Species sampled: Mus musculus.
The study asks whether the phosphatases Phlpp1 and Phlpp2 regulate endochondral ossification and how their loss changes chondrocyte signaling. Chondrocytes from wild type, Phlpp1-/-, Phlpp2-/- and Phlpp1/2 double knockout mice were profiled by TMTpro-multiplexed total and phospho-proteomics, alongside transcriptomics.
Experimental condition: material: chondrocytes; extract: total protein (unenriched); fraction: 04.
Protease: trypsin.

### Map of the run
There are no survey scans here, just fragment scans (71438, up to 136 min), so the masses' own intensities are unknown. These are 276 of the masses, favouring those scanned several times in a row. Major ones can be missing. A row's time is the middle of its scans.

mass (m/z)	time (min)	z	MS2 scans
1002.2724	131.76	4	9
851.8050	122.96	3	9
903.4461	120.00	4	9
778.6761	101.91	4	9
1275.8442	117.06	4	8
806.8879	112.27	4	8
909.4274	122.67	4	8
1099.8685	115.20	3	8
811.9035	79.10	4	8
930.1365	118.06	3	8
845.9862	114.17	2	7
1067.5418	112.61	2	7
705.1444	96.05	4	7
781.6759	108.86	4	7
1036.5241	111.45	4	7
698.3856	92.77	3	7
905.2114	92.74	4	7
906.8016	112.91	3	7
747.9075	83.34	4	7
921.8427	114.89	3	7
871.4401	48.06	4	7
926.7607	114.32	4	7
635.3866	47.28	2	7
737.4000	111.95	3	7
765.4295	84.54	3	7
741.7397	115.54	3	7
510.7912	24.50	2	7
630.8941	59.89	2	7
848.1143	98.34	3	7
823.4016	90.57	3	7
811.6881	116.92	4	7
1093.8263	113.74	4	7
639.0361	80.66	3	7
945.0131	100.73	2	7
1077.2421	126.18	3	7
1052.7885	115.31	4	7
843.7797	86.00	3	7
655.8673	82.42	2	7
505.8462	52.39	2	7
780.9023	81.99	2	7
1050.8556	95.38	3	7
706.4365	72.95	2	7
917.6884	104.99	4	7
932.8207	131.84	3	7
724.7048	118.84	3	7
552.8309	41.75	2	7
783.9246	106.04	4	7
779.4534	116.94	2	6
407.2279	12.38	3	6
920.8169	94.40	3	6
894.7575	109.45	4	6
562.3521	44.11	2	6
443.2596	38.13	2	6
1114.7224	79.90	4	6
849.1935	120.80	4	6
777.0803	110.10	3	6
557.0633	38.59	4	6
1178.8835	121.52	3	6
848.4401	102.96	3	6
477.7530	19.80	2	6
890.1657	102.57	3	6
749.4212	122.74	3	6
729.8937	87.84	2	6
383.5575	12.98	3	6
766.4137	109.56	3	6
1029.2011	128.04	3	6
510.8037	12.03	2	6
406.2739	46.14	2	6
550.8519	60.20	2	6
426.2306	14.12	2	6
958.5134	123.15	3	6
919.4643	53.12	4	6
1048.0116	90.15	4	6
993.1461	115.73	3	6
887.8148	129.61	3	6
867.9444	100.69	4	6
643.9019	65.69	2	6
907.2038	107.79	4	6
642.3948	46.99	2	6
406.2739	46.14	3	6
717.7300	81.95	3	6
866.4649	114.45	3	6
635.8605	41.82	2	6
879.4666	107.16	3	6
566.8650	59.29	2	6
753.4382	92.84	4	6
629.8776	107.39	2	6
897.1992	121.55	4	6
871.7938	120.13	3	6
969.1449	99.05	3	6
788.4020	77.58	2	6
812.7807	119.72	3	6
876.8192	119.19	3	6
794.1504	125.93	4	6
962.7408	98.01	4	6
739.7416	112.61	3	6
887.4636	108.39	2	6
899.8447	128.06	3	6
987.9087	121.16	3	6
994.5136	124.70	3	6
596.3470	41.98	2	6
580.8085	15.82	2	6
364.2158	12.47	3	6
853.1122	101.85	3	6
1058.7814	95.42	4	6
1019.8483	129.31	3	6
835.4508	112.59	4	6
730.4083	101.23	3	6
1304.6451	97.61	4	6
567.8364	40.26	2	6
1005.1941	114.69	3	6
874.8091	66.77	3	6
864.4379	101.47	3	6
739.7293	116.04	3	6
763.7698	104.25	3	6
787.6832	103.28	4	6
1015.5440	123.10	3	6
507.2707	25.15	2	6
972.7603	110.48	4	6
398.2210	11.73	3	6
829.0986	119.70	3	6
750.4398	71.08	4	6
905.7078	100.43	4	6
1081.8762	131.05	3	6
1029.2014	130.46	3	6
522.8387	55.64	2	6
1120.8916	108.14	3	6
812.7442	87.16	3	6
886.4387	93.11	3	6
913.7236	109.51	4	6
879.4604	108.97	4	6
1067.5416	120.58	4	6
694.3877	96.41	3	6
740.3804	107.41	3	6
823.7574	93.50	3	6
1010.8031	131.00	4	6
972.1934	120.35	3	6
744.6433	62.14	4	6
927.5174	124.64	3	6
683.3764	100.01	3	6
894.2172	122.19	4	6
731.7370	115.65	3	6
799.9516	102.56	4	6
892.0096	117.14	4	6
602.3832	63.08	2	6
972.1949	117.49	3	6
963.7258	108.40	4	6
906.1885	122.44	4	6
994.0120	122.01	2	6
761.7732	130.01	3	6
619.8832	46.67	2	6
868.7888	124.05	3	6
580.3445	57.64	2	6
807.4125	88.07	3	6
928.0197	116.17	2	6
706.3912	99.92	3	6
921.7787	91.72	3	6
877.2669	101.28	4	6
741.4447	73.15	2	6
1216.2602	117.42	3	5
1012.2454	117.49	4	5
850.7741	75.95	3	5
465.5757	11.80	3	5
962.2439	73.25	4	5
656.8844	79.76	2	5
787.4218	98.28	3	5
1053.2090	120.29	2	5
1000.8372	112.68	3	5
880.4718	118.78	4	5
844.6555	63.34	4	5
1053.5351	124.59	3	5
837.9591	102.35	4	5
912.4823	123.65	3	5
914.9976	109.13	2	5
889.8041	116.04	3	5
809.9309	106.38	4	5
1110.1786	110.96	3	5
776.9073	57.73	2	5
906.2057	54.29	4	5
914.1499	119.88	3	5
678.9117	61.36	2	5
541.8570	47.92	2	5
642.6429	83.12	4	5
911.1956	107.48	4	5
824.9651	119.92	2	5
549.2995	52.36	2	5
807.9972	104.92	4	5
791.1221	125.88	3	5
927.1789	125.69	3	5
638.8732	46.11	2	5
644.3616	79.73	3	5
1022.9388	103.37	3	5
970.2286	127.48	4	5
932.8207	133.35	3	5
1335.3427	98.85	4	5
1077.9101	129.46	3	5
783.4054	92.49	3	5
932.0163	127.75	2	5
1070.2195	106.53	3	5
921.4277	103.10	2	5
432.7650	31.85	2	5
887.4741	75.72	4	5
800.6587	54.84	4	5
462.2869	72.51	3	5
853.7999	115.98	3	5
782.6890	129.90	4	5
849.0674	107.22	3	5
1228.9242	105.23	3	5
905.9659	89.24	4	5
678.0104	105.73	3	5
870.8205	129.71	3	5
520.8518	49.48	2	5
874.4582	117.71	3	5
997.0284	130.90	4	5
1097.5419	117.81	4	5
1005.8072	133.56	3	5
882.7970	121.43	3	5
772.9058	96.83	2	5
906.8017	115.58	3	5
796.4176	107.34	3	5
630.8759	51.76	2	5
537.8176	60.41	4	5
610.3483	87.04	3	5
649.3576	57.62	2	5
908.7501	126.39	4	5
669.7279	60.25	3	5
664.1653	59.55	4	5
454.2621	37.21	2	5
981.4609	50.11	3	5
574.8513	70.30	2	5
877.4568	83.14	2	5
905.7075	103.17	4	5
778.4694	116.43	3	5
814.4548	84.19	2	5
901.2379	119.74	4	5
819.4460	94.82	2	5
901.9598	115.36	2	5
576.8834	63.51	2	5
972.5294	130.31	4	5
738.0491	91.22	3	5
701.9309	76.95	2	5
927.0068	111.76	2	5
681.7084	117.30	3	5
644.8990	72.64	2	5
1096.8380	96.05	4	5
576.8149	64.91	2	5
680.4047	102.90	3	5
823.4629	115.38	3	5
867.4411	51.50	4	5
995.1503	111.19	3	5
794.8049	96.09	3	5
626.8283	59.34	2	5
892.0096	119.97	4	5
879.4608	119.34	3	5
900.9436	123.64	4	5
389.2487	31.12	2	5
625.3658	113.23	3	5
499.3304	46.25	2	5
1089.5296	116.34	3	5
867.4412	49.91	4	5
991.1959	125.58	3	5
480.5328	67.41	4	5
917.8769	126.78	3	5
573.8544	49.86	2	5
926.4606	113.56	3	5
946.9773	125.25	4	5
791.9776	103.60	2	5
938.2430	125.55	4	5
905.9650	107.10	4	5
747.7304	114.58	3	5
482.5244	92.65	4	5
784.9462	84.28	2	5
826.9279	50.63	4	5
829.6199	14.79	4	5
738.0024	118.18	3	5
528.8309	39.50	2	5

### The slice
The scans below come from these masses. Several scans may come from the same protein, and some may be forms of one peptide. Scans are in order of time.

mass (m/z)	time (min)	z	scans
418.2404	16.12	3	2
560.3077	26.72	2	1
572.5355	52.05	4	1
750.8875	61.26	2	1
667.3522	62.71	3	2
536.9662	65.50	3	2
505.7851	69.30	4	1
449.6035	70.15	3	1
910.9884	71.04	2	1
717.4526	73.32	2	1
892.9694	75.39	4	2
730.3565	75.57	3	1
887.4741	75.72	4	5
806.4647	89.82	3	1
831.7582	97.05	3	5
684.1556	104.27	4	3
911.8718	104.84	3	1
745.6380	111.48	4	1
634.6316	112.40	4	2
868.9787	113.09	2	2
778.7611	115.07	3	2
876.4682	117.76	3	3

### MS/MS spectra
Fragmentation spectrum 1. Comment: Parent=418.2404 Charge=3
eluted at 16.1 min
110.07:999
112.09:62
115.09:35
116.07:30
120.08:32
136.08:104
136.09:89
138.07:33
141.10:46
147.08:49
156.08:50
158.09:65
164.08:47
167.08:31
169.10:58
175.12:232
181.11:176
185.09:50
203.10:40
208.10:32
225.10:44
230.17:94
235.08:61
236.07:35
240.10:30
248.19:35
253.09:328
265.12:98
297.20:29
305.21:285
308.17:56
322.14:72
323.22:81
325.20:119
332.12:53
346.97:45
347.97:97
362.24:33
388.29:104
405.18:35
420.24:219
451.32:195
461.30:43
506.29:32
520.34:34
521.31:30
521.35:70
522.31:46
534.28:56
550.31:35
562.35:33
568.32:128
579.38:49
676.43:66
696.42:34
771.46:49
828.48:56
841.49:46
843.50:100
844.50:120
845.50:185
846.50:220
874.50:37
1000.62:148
Peaks accounted for: none
Call: no confident match

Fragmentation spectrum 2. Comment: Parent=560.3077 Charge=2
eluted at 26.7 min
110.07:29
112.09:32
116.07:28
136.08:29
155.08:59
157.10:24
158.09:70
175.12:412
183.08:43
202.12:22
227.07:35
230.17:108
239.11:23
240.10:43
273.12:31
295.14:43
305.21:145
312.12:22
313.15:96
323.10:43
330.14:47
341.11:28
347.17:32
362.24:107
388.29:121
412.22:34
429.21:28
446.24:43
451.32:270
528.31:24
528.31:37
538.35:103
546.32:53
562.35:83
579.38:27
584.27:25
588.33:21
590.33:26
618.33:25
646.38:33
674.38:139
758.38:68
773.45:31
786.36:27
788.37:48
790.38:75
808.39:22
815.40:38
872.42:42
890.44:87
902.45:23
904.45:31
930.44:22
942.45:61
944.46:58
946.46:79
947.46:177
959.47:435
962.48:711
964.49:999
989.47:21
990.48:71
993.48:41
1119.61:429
Peaks accounted for:
175.12	y1 +R
347.17	y3 +GD
446.24	y4 +V
758.38	y7 +PSQ
362.24	b1 +(+304.21)-G
546.32	b3 +PS
674.38	b4 +Q
773.45	b5 +V
158.09	y1-NH3
273.12	y2-NH3
330.14	y3-NH3
429.21	y4-NH3
528.31	b3-H2O
646.38	a4
1119.61	precursor
112.09	imm(R-NH3)
305.21	whole tag
Call: (+304.21)-GPSQVGDR
Match confidence: 99%
Source protein: Acyl-coenzyme A thioesterase 11 (Acot11, Q8VHQ9)

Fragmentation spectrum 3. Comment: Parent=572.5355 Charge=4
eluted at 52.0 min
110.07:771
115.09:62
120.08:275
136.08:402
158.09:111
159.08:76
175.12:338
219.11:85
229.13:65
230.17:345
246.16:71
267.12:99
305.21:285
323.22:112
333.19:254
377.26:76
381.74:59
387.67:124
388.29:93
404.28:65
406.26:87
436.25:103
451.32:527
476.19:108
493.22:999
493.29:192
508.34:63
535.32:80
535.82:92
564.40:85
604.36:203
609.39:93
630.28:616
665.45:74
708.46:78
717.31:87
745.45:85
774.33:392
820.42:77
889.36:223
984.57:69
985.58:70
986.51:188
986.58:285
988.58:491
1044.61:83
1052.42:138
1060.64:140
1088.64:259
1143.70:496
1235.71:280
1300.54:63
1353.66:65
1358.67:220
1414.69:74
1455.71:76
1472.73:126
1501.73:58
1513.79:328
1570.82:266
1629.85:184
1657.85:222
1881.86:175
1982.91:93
Peaks accounted for:
175.12	y1 +R
246.16	y2 +A
333.19	y3 +S
493.22	y4 +C(+57.02)
630.28	y5 +H
717.31	y6 +S
774.33	y7 +G
387.67	y7++
889.36	y8 +D
1052.42	y9 +Y
1300.54	y11 +TF
1881.86	y16
406.26	b1 +(+304.21)-T
493.29	b2 +S
381.74	b4++ +LR
1088.64	b7 +PQT
1235.71	b8 +F
1513.79	b10 +YD
1570.82	b11 +G
1657.85	b12 +S
158.09	y1-NH3
229.13	y2-NH3
476.19	y4-NH3
745.45	b4-NH3
535.82	b7-H2O++
820.42	b12-H2O++
1060.64	a7
1629.85	a12
159.08	SA internal
110.07	imm(H)
120.08	imm(F)
136.08	imm(Y)
305.21	whole tag
Call: (+304.21)-TSLRPQTFYDGSHC(+57.02)SAR
Match confidence: 99%
Source protein: S-methyl-5'-thioadenosine phosphorylase (Mtap, Q9CQ65)

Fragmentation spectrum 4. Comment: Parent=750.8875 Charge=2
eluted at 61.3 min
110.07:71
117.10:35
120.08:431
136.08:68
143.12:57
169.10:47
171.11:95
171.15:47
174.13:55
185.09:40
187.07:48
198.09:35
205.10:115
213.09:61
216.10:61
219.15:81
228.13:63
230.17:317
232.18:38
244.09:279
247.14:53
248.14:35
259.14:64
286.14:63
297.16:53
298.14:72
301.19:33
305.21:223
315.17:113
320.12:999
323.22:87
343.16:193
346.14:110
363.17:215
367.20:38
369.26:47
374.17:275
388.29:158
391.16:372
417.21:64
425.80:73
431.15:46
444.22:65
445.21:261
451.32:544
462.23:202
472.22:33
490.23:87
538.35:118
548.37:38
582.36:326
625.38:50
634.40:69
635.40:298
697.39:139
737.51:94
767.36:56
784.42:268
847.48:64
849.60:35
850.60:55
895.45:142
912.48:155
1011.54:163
Peaks accounted for:
451.32	y1 +K(+304.21)
582.36	y2 +M
697.39	y3 +D
784.42	y4 +S
912.48	y5 +Q
1011.54	y6 +V
205.10	b2 +FG
320.12	b3 +D
391.16	b4 +A
490.23	b5 +V
895.45	y5-NH3
472.22	b5-H2O
363.17	a4
462.23	a5
143.12	AV-CO internal
171.11	AV internal
187.07	DA internal
198.09	QS-H2O internal
216.10	QS internal
228.13	VQ internal
244.09	GDA internal
286.14	DAV internal
297.16	VQS-H2O internal
315.17	VQS internal
343.16	GDAV internal
120.08	imm(F)
305.21	whole tag
Call: FGDAVVQSDMK(+304.21)
Match confidence: 99%
Source protein: Heat shock 70 kDa protein 1A (Hspa1a, Q61696) (or a close relative)

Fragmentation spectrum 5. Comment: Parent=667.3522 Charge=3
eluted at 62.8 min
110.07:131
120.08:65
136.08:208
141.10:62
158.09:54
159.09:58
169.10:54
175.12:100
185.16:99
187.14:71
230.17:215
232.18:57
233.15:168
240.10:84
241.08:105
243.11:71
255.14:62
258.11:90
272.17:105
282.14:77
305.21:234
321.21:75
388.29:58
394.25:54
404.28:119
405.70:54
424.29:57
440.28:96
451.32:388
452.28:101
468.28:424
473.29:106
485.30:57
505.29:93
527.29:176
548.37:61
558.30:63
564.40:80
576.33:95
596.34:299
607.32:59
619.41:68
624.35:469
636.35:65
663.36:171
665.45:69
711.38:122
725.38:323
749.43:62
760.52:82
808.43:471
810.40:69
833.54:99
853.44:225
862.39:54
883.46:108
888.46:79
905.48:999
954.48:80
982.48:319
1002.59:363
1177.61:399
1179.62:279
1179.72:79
Peaks accounted for:
175.12	y1 +R
272.17	y2 +P
527.29	y5 +PSA
624.35	y6 +P
711.38	y7 +S
808.43	y8 +P
905.48	y9 +P
468.28	b1 +(+304.21)-Y
596.34	b2 +Q
725.38	b3 +E
853.44	b4 +Q
982.48	b5 +E
158.09	y1-NH3
255.14	y2-NH3
607.32	y6-NH3
888.46	y9-NH3
440.28	a1
954.48	a5
141.10	AP-CO internal
169.10	AP internal
240.10	QE-H2O internal
258.11	QE internal
282.14	PPS internal
136.08	imm(Y)
305.21	whole tag
Call: (+304.21)-YQEQELPPSPPSAPR
Match confidence: 99%
Source protein: Ras-related protein R-Ras (Rras, P10833)
Probable second peptide in the scan: (+304.21)-VSDGM(+15.99)QASAPATLK(+304.21), charge 3, m/z 667.37; its peaks: y1 451.32, y2 564.40, b4 663.36, y3 665.45, b5 810.40, y5 833.54

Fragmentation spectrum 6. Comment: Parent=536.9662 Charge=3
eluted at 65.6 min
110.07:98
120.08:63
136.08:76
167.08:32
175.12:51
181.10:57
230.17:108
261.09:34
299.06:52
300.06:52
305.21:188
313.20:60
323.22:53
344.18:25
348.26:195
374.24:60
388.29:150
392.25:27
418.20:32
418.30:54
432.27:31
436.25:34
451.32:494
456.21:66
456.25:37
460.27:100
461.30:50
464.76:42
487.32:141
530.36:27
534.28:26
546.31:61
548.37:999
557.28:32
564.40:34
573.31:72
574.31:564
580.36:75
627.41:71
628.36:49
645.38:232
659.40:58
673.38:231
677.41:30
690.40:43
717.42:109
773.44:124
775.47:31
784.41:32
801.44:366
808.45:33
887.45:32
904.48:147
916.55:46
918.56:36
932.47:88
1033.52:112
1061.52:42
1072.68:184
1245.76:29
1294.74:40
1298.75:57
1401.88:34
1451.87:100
Peaks accounted for:
451.32	y1 +K(+304.21)
548.37	y2 +P
677.41	y3 +E
808.45	y4 +M
313.20	b3 +RGV
460.27	b4 +F
574.31	b5 +N
673.38	b6 +V
801.44	b7 +Q
932.47	b8 +M
1061.52	b9 +E
530.36	y2-H2O
659.40	y3-H2O
557.28	b5-NH3
784.41	b7-NH3
432.27	a4
546.31	a5
645.38	a6
773.44	a7
904.48	a8
1033.52	a9
261.09	ME internal
120.08	imm(F)
305.21	whole tag
Call: RGVFNVQMEPK(+304.21)
Match confidence: 99%
Source protein: Eukaryotic translation initiation factor 2 subunit 1 (Eif2s1, Q6ZWX6)

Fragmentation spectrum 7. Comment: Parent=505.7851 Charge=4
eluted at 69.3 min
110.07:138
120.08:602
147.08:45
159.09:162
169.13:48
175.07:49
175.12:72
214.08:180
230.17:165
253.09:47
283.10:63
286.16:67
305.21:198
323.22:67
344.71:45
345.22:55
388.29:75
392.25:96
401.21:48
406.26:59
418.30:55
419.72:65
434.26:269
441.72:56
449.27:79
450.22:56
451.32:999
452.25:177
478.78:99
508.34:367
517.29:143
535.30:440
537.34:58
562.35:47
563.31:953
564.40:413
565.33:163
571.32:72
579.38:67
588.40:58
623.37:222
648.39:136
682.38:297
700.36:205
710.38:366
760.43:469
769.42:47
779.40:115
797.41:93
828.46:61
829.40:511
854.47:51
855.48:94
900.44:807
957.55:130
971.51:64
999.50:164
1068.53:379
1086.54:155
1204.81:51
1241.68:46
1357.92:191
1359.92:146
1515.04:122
Peaks accounted for:
451.32	y1 +K(+304.21)
564.40	y2 +L
434.26	b1 +(+304.21)-E
571.32	b2 +H
286.16	b2++
700.36	b3 +E
829.40	b4 +E
900.44	b5 +A
999.50	b6 +V
1086.54	b7 +S
441.72	b5-H2O++
1068.53	b7-H2O
406.26	a1
971.51	a6
110.07	imm(H)
305.21	whole tag
Call: (+304.21)-EHEEAVSVDGVLK(+304.21)
Match confidence: 99%
Source protein: S-methyl-5'-thioadenosine phosphorylase (Mtap, Q9CQ65)

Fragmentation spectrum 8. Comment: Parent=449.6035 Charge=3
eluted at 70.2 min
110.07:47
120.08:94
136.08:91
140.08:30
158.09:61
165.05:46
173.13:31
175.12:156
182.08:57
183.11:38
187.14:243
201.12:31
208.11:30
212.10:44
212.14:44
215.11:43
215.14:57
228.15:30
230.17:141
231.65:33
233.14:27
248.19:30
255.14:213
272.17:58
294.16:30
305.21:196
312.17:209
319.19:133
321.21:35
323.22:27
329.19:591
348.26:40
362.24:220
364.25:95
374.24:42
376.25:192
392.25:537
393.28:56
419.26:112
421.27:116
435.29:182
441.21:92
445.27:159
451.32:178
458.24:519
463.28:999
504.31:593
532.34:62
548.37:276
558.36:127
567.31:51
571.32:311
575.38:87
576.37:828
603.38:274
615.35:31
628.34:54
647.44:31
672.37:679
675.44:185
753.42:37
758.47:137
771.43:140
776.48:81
Peaks accounted for:
175.12	y1 +R
272.17	y2 +P
329.19	y3 +G
458.24	y4 +E
571.32	y5 +I
672.37	y6 +T
771.43	y7 +V
362.24	b1 +(+304.21)-G
463.28	b2 +T
576.37	b3 +I
675.44	b4 +V
776.48	b5 +T
158.09	y1-NH3
255.14	y2-NH3
312.17	y3-NH3
441.21	y4-NH3
753.42	y7-H2O
445.27	b2-H2O
558.36	b3-H2O
758.47	b5-H2O
435.29	a2
548.37	a3
647.44	a4
173.13	VT-CO internal
183.11	VT-H2O internal
187.14	TI-CO internal
201.12	VT internal
215.14	TI internal
305.21	whole tag
Call: (+304.21)-GTIVTIEGPR
Match confidence: 99%
Source protein: S-methyl-5'-thioadenosine phosphorylase (Mtap, Q9CQ65)

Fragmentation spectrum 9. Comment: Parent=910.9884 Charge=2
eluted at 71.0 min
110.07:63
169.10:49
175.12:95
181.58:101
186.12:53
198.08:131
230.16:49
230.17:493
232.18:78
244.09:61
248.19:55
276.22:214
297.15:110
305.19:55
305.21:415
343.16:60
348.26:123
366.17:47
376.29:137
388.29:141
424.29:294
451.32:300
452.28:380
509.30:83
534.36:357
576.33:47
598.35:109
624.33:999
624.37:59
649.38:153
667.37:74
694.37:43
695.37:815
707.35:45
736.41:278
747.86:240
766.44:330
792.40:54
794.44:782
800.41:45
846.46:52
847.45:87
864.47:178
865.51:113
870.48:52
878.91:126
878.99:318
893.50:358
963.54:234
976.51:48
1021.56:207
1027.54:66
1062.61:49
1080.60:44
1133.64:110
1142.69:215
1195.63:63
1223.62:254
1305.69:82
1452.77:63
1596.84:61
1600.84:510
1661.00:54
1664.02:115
Peaks accounted for:
451.32	y1 +K(+304.21)
598.35	y2 +M(+15.99)
800.41	y4 +SD
1027.54	y6 +VQ
452.28	b1 +(+304.21)-F
509.30	b2 +G
624.33	b3 +D
695.37	b4 +A
794.44	b5 +V
893.50	b6 +V
1021.56	b7 +Q
1223.62	b9 +SD
534.36	y2-CH4SO
649.38	y3-CH4SO
736.41	y4-CH4SO
864.47	y5-CH4SO
963.54	y6-CH4SO
1062.61	y7-CH4SO
1133.64	y8-CH4SO
1305.69	y10-CH4SO
424.29	a1
667.37	a4
766.44	a5
865.51	a6
1195.63	a9
878.99	precursor-CH4SO++
244.09	GDA internal
343.16	GDAV internal
305.21	whole tag
Call: (+304.21)-FGDAVVQSDM(+15.99)K(+304.21)
Match confidence: 99%
Source protein: Heat shock 70 kDa protein 1A (Hspa1a, Q61696) (or a close relative)

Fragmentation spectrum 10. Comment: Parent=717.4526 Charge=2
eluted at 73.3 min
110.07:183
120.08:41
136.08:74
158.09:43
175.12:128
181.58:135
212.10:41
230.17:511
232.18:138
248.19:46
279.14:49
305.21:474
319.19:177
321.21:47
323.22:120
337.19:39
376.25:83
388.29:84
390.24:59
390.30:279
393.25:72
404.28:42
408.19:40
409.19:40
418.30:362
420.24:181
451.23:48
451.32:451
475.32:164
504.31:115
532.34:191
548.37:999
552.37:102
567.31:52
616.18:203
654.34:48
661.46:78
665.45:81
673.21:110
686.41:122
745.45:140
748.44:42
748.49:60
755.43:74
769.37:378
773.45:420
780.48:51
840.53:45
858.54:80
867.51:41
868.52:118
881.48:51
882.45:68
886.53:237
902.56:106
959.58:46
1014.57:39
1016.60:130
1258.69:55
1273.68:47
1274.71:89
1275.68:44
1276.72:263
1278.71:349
Peaks accounted for:
451.32	y1 +K(+304.21)
548.37	y2 +P
661.46	y3 +L
748.49	y4 +S
902.56	y6 +PG
959.58	y7 +G
1016.60	y8 +G
418.30	b1 +(+304.21)-L
475.32	b2 +G
532.34	b3 +G
686.41	b5 +PG
773.45	b6 +S
886.53	b7 +L
755.43	b6-H2O
868.52	b7-H2O
390.30	a1
745.45	a6
858.54	a7
212.10	GGP internal
305.21	whole tag
Call: (+304.21)-LGGPGSLPK(+304.21)
Match confidence: 99%
Source protein: Leucine-rich repeat-containing protein 58 (Lrrc58, Q3UGP9)

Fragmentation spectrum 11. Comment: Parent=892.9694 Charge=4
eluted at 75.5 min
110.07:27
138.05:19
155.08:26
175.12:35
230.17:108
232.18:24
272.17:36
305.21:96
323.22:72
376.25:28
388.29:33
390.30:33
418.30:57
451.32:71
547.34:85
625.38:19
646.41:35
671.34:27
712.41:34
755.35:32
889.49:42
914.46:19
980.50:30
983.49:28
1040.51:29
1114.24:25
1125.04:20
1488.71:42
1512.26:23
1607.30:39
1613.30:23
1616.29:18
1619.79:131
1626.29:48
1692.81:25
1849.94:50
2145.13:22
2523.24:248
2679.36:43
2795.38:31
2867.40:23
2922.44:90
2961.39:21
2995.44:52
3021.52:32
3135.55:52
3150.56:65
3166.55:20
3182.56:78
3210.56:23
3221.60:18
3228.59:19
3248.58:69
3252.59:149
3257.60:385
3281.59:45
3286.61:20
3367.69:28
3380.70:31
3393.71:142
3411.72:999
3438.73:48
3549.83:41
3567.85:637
Peaks accounted for: none
Call: no reliable match

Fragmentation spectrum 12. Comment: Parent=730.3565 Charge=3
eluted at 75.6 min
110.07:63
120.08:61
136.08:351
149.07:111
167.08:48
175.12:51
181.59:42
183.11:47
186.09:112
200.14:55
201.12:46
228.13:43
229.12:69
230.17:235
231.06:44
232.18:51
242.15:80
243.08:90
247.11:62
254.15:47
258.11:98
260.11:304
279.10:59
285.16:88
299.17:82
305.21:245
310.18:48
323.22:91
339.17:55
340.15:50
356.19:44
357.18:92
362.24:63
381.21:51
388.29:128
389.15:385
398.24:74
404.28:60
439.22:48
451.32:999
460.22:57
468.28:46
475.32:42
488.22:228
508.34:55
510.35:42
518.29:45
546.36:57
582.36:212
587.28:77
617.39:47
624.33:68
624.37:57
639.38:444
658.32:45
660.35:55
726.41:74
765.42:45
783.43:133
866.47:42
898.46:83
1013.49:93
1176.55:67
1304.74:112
Peaks accounted for:
451.32	y1 +K(+304.21)
582.36	y2 +M
639.38	y3 +G
726.41	y4 +S
783.43	y5 +G
898.46	y6 +D
1013.49	y7 +D
260.11	b2 +MQ
389.15	b3 +E
488.22	b4 +V
587.28	b5 +V
658.32	b6 +A
765.42	y5-H2O
243.08	b2-NH3
460.22	a4
186.09	AN internal
200.14	NL-CO internal
201.12	EV-CO internal
228.13	NL internal
229.12	EV internal
231.06	DD internal
242.15	LQ internal
258.11	QE internal
279.10	YD internal
285.16	VAN internal
299.17	ANL internal
339.17	QEV-H2O internal
356.19	NLQ internal
357.18	QEV internal
398.24	VANL internal
136.08	imm(Y)
305.21	whole tag
Call: MQEVVANLQYDDGSGMK(+304.21)
Match confidence: 99%
Source protein: DNA damage-binding protein 1 (Ddb1, Q3U1J4)

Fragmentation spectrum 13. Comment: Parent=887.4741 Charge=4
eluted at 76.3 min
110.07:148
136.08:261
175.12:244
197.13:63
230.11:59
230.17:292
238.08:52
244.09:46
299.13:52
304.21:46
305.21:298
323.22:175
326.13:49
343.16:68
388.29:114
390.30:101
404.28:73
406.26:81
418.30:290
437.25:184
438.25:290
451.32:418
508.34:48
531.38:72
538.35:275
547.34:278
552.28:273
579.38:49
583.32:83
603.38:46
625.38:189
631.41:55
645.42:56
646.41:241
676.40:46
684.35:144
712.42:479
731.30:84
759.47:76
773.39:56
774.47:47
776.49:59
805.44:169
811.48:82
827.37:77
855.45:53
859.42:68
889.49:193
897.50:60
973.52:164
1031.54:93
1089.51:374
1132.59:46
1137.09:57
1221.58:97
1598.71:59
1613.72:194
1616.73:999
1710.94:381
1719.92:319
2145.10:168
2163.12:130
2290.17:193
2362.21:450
Peaks accounted for:
451.32	y1 +K(+304.21)
538.35	y2 +S
625.38	y3 +S
712.42	y4 +S
811.48	y5 +V
418.30	b1 +(+304.21)-I
547.34	b2 +E
646.41	b3 +V
774.47	b4 +Q
889.49	b5 +D
1719.92	b14
1031.54	b18++
2163.12	b19 +T
2362.21	b21 +QA
2145.10	b19-H2O
1137.09	b20-H2O++
390.30	a1
343.16	VQD internal
305.21	whole tag
Call: (+304.21)-IEVQDSSGGTTALRPSASTQALSSSVSSSK(+304.21)
Match confidence: 90%
Source protein: DNA damage-binding protein 1 (Ddb1, Q3U1J4)

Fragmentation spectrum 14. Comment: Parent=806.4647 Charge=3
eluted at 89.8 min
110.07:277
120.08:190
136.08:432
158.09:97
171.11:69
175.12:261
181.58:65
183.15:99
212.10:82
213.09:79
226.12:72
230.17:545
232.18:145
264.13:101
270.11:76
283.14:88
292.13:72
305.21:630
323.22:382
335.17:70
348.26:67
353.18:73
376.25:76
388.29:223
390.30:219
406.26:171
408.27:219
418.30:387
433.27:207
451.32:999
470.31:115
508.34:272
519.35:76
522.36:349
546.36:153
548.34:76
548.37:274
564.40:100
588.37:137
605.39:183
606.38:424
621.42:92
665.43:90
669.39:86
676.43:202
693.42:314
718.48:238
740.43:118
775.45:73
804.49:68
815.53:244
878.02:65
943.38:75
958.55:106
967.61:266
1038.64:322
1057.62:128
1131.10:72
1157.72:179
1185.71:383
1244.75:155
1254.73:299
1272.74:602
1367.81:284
Peaks accounted for:
451.32	y1 +K(+304.21)
508.34	y2 +G
621.42	y3 +I
718.48	y4 +P
815.53	y5 +P
408.27	y5++
406.26	b1 +(+304.21)-T
519.35	b2 +I
606.38	b3 +S
958.55	b7
1057.62	b8 +V
588.37	b3-H2O
353.18	PPSA internal
305.21	whole tag
Call: (+304.21)-TISPPSAVVETDTPPIGK(+304.21)
Match confidence: 99%
Source protein: Protein cordon-bleu (Cobl, Q5NBX1)

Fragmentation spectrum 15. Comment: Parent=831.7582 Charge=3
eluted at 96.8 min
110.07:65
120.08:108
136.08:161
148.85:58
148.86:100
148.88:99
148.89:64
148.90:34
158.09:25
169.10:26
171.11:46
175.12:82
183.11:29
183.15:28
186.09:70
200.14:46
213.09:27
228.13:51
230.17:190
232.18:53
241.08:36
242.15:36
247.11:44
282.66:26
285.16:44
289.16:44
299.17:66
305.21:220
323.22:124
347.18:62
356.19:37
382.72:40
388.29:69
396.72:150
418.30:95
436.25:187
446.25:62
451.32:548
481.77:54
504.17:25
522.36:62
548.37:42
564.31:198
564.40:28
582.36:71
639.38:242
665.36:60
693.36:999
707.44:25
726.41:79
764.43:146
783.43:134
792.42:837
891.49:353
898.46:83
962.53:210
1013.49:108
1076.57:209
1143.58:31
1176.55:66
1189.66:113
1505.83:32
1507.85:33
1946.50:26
Compared with scan 12, this peptide measures about 304.21 Da heavier. Shared peaks include scan 12's y1, y2, y3, y4, y5, y6 and y7. Moved by the same mass: scan 12's b2 to 564.31, b3 to 693.36, b4 to 792.42, b5 to 891.49, b6 to 962.53.
Peaks accounted for:
451.32	y1 +K(+304.21)
582.36	y2 +M
639.38	y3 +G
726.41	y4 +S
783.43	y5 +G
898.46	y6 +D
1013.49	y7 +D
1176.55	y8 +Y
436.25	b1 +(+304.21)-M
564.31	b2 +Q
693.36	b3 +E
792.42	b4 +V
891.49	b5 +V
962.53	b6 +A
1076.57	b7 +N
1189.66	b8 +L
665.36	a3
764.43	a4
158.09	AN-CO internal
171.11	VA internal
186.09	AN internal
200.14	NL-CO internal
228.13	NL internal
242.15	LQ internal
285.16	VAN internal
299.17	ANL internal
356.19	NLQ internal
136.08	imm(Y)
305.21	whole tag
Call: (+304.21)-MQEVVANLQYDDGSGMK(+304.21)
Match confidence: 99%
Source protein: DNA damage-binding protein 1 (Ddb1, Q3U1J4)

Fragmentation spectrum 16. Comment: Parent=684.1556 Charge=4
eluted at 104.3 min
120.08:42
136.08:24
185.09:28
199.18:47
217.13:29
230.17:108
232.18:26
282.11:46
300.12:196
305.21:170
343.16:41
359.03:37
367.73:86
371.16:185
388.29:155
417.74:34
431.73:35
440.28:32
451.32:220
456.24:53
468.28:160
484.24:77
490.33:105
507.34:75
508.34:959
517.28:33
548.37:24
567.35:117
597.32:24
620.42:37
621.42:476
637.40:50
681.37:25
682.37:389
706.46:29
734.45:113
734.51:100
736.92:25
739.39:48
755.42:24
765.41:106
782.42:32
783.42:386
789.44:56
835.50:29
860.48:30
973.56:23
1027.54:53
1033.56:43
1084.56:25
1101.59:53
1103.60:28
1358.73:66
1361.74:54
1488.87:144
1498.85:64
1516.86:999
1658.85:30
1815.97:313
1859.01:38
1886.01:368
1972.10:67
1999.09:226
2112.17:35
Peaks accounted for:
451.32	y1 +K(+304.21)
508.34	y2 +G
621.42	y3 +L
734.51	y4 +I
468.28	b1 +(+304.21)-Y
567.35	b2 +V
682.37	b3 +D
783.42	b4 +T
1027.54	b6 +PF
1084.56	b7 +G
1516.86	b8 +K(+304.21)
1815.97	b11 +PSD
490.33	y2-H2O
765.41	b4-H2O
1498.85	b8-H2O
440.28	a1
755.42	a4
1488.87	a8
185.09	PS internal
282.11	PSD-H2O internal
300.12	PSD internal
371.16	PSDA internal
484.24	PSDAL internal
597.32	PSDALI internal
637.40	FGK(+304.21) internal
734.45	PFGK(+304.21) internal
120.08	imm(F)
136.08	imm(Y)
305.21	whole tag
Call: (+304.21)-YVDTPFGK(+304.21)PSDALILGK(+304.21)
Match confidence: 99%
Source protein: S-methyl-5'-thioadenosine phosphorylase (Mtap, Q9CQ65)

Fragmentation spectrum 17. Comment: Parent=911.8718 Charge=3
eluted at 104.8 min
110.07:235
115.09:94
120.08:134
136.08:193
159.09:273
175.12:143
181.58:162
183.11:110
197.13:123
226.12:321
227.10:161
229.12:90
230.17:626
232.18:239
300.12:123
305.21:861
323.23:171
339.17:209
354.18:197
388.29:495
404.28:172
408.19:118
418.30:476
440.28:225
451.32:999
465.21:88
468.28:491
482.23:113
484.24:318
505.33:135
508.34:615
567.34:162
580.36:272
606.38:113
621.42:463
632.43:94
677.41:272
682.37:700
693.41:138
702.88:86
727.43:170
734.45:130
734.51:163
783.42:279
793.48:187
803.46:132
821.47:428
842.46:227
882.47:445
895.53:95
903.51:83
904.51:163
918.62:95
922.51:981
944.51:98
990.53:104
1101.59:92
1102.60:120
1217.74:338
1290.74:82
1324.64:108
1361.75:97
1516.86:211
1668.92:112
Same neutral mass as scan 16, in a different charge state. Recurring here: scan 16's b2, b3, b4, b8, y1, y2, y3 and y4.
Peaks accounted for:
451.32	y1 +K(+304.21)
508.34	y2 +G
621.42	y3 +L
734.51	y4 +I
918.62	y6 +AL
1217.74	y9 +PSD
468.28	b1 +(+304.21)-Y
567.34	b2 +V
682.37	b3 +D
783.42	b4 +T
1516.86	b8
842.46	b10-NH3++
440.28	a1
300.12	PSD internal
484.24	PSDAL internal
734.45	PFGK(+304.21) internal
120.08	imm(F)
136.08	imm(Y)
305.21	whole tag
Call: (+304.21)-YVDTPFGK(+304.21)PSDALILGK(+304.21)
Match confidence: 99%
Source protein: S-methyl-5'-thioadenosine phosphorylase (Mtap, Q9CQ65)

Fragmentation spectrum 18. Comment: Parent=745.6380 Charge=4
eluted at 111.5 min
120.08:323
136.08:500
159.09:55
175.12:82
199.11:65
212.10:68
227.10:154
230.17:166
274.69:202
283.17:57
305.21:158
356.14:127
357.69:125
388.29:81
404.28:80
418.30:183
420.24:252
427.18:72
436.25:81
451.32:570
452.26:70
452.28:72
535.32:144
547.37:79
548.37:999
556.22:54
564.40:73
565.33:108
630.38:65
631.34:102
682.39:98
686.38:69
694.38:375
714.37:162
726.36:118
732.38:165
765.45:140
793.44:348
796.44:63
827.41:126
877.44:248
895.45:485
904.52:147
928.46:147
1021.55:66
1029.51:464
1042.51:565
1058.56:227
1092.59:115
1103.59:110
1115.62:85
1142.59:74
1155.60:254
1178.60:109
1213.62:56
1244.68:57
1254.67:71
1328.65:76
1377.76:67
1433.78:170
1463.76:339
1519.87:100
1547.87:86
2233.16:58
Peaks accounted for:
451.32	y1 +K(+304.21)
548.37	y2 +P
274.69	y2++
1103.59	y7
420.24	b1 +(+304.21)-D
631.34	b3 +PN
732.38	b4 +T
895.45	b5 +Y
1042.51	b6 +F
1155.60	b7 +I
1254.67	b8 +V
714.37	b4-H2O
877.44	b5-H2O
199.11	PE-CO internal
212.10	PN internal
227.10	PE internal
356.14	PEE internal
427.18	PEEA internal
556.22	PEEAE internal
120.08	imm(F)
136.08	imm(Y)
305.21	whole tag
Call: (+304.21)-DPNTYFIVGTAMVYPEEAEPK(+304.21)
Match confidence: 99%
Source protein: DNA damage-binding protein 1 (Ddb1, Q3U1J4)

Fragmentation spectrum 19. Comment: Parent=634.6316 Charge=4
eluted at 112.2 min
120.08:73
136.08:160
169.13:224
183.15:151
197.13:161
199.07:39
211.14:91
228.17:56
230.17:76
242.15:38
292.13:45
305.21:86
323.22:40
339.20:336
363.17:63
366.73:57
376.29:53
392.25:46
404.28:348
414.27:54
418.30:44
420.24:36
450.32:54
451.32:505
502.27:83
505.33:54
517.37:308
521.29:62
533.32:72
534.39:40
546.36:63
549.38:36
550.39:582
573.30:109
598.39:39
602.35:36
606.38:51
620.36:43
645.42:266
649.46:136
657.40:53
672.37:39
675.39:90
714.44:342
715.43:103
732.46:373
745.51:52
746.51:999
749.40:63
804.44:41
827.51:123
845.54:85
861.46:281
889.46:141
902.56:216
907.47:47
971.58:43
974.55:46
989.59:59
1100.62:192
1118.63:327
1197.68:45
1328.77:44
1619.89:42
Peaks accounted for:
451.32	y1 +K(+304.21)
550.39	y2 +V
649.46	y3 +V
746.51	y4 +P
404.28	b1 +(+304.21)-V
517.37	b2 +L
645.42	b3 +Q
732.46	b4 +S
845.54	b5 +L
902.56	b6 +G
989.59	b7 +S
1118.63	b8 +E
1328.77	b10 +PI
1619.89	b12 +QY
714.44	b4-H2O
715.43	b4-NH3
971.58	b7-H2O
1100.62	b8-H2O
1197.68	b9-H2O
376.29	a1
169.13	VP-CO internal
183.15	PI-CO internal
197.13	VP internal
211.14	PI internal
242.15	LQ internal
292.13	QY internal
339.20	PIQ internal
363.17	QYA internal
502.27	PIQY internal
573.30	PIQYA internal
672.37	PIQYAV internal
136.08	imm(Y)
305.21	whole tag
Call: (+304.21)-VLQSLGSEPIQYAVPVVK(+304.21)
Match confidence: 99%
Source protein: Unconventional myosin-Ic (Myo1c, Q9WTI7)

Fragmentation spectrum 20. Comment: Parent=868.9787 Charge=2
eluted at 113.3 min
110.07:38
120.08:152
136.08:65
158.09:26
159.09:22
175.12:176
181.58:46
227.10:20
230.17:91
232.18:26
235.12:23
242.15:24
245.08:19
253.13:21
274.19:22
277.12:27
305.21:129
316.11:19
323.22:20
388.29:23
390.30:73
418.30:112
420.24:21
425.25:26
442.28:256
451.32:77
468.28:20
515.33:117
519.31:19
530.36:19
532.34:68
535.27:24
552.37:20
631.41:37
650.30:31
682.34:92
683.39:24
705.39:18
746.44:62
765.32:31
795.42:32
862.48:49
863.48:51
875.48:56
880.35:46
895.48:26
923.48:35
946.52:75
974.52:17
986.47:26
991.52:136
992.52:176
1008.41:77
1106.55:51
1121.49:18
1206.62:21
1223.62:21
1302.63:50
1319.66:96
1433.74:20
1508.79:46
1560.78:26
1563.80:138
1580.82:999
Peaks accounted for:
175.12	y1 +R
274.19	y2 +V
515.33	y4 +QL
862.48	y7 +AFE
991.52	y8 +E
1106.55	y9 +D
1319.66	y11 +NV
418.30	b1 +(+304.21)-L
532.34	b2 +N
631.41	b3 +V
746.44	b4 +D
875.48	b5 +E
946.52	b6 +A
158.09	y1-NH3
1302.63	y11-NH3
390.30	a1
316.11	DEA internal
120.08	imm(F)
305.21	whole tag
863.48	y7 isotope
Call: (+304.21)-LNVDEAFEQLVR
Match confidence: 99%
Source protein: Ras-related protein R-Ras (Rras, P10833)

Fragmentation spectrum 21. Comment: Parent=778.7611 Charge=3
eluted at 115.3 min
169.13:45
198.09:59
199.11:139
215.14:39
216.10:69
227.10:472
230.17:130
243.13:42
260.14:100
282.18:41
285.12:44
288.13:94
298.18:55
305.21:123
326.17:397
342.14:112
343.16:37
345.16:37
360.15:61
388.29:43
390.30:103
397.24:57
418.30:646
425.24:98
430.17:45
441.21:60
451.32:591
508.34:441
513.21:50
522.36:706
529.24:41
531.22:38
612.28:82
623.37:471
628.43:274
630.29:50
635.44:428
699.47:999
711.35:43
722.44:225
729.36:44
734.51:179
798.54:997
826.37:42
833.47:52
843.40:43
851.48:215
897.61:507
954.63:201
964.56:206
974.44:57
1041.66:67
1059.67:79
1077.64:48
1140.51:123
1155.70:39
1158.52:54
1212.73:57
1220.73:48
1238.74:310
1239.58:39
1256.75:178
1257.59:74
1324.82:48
Peaks accounted for:
451.32	y1 +K(+304.21)
522.36	y2 +A
635.44	y3 +L
734.51	y4 +V
1059.67	y7 +PEV
288.13	b2 +TW
345.16	b3 +G
531.22	b5 +AD
630.29	b6 +V
729.36	b7 +V
843.40	b8 +N
974.44	b9 +M
1041.66	y7-H2O
513.21	b5-H2O
612.28	b6-H2O
711.35	b7-H2O
826.37	b8-NH3
1158.52	b11-H2O
1257.59	b12-H2O
260.14	a2
298.18	TVP internal
326.17	VPE internal
343.16	GADV internal
425.24	VPEV internal
430.17	WGAD internal
305.21	whole tag
Call: TWGADVVNMTTVPEVVLAK(+304.21)
Match confidence: 99%
Source protein: S-methyl-5'-thioadenosine phosphorylase (Mtap, Q9CQ65)

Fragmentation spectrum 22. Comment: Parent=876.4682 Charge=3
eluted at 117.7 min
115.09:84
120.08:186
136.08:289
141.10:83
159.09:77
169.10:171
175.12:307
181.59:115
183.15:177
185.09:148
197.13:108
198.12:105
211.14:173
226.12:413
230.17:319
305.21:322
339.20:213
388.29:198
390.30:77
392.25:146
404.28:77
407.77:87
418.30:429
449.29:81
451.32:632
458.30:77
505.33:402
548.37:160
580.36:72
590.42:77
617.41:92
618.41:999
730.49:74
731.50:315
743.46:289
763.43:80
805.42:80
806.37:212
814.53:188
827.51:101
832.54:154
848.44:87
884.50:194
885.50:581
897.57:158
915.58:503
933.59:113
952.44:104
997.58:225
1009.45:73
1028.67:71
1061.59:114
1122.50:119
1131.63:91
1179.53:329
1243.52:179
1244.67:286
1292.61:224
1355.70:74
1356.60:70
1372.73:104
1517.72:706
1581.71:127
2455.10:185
Peaks accounted for:
175.12	y1 +R
952.44	y7
1243.52	y10 +GSM(+15.99)
1356.60	y11 +I
1581.71	y13 +PQ
392.25	b1 +(+304.21)-S
505.33	b2 +L
618.41	b3 +L
731.50	b4 +L
832.54	b5 +T
933.59	b6 +T
806.37	y6-NH3
1122.50	y9-CH4SO
1179.53	y10-CH4SO
1292.61	y11-CH4SO
1517.72	y13-CH4SO
814.53	b5-H2O
915.58	b6-H2O
1028.67	b7-H2O
590.42	a3
339.20	IPQ internal
159.09	imm(W)
305.21	whole tag
Call: (+304.21)-SLLLTTIPQIGSM(+15.99)EW(+31.99)SETLR
Match confidence: 85%
Close rivals: something else (confidence 15%)
Source protein: S-methyl-5'-thioadenosine phosphorylase (Mtap, Q9CQ65)

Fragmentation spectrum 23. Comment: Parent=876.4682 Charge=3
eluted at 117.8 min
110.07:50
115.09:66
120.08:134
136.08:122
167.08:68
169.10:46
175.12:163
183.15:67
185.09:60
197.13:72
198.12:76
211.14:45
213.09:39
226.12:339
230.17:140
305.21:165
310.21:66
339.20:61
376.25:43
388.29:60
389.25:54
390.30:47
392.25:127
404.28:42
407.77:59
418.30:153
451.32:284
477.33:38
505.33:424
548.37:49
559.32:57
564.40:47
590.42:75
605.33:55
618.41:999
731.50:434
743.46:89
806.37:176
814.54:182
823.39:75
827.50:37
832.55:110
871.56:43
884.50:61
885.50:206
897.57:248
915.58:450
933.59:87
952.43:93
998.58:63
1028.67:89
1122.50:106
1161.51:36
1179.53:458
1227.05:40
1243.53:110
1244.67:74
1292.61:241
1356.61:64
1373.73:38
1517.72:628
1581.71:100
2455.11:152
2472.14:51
Same precursor as scan 22 and at about the same time. The peaks in common include scan 22's b4, b5, b6, y1, y7, y10, y11 and y13.
Peaks accounted for:
175.12	y1 +R
389.25	y3 +TL
605.33	y5 +SE
823.39	y6 +W(+31.99)
952.43	y7 +E
1243.53	y10 +GSM(+15.99)
1356.61	y11 +I
1581.71	y13 +PQ
392.25	b1 +(+304.21)-S
505.33	b2 +L
618.41	b3 +L
731.50	b4 +L
832.55	b5 +T
933.59	b6 +T
806.37	y6-NH3
1122.50	y9-CH4SO
1179.53	y10-CH4SO
1292.61	y11-CH4SO
1517.72	y13-CH4SO
814.54	b5-H2O
915.58	b6-H2O
1028.67	b7-H2O
477.33	a2
590.42	a3
183.15	IP-CO internal
198.12	PQ-CO internal
211.14	IP internal
226.12	PQ internal
339.20	IPQ internal
305.21	whole tag
Call: (+304.21)-SLLLTTIPQIGSM(+15.99)EW(+31.99)SETLR
Match confidence: 90%
Source protein: S-methyl-5'-thioadenosine phosphorylase (Mtap, Q9CQ65)

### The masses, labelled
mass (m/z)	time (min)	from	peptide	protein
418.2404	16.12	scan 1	unknown	-
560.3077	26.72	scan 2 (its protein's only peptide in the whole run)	(+304.21)-GPSQVGDR	Acot11 (rests on one peptide)
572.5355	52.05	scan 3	(+304.21)-TSLRPQTFYDGSHC(+57.02)SAR	Mtap
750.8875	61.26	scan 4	FGDAVVQSDMK(+304.21)	Hspa1a (or a close relative)
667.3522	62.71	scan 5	(+304.21)-YQEQELPPSPPSAPR	Rras
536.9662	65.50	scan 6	RGVFNVQMEPK(+304.21)	Eif2s1
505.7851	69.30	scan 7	(+304.21)-EHEEAVSVDGVLK(+304.21)	Mtap
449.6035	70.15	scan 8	(+304.21)-GTIVTIEGPR	Mtap
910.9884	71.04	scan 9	(+304.21)-FGDAVVQSDM(+15.99)K(+304.21)	Hspa1a (or a close relative)
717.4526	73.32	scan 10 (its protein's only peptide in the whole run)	(+304.21)-LGGPGSLPK(+304.21)	Lrrc58 (rests on one peptide)
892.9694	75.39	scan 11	unknown	-
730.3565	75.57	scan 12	MQEVVANLQYDDGSGMK(+304.21)	Ddb1
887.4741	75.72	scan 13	(+304.21)-IEVQDSSGGTTALRPSASTQALSSSVSSSK(+304.21)	Ddb1
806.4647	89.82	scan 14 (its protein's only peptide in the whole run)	(+304.21)-TISPPSAVVETDTPPIGK(+304.21)	Cobl (rests on one peptide)
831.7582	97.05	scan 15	(+304.21)-MQEVVANLQYDDGSGMK(+304.21)	Ddb1
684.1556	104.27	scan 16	(+304.21)-YVDTPFGK(+304.21)PSDALILGK(+304.21)	Mtap
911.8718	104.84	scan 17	(+304.21)-YVDTPFGK(+304.21)PSDALILGK(+304.21)	Mtap
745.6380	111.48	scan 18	(+304.21)-DPNTYFIVGTAMVYPEEAEPK(+304.21)	Ddb1
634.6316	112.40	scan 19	(+304.21)-VLQSLGSEPIQYAVPVVK(+304.21)	Myo1c
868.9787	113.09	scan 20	(+304.21)-LNVDEAFEQLVR	Rras
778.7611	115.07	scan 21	TWGADVVNMTTVPEVVLAK(+304.21)	Mtap
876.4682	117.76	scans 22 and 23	(+304.21)-SLLLTTIPQIGSM(+15.99)EW(+31.99)SETLR	Mtap

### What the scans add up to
- Scans 3, 7, 8, 16, 17, 21, 22 and 23: 6 peptides of S-methyl-5'-thioadenosine phosphorylase (Mtap, Q9CQ65). These scans cover residues 33-49, 117-133, 167-176, 188-206, 226-238 and 249-268 of its 283 residues.
- Scans 5 and 20: 2 peptides of Ras-related protein R-Ras (Rras, P10833). These scans cover residues 177-188 and 193-207 of its 218 residues.
- Scans 12, 13, 15 and 18: 3 peptides of DNA damage-binding protein 1 (Ddb1, Q3U1J4). These scans cover residues 740-769, 824-844 and 1105-1121 of its 1140 residues.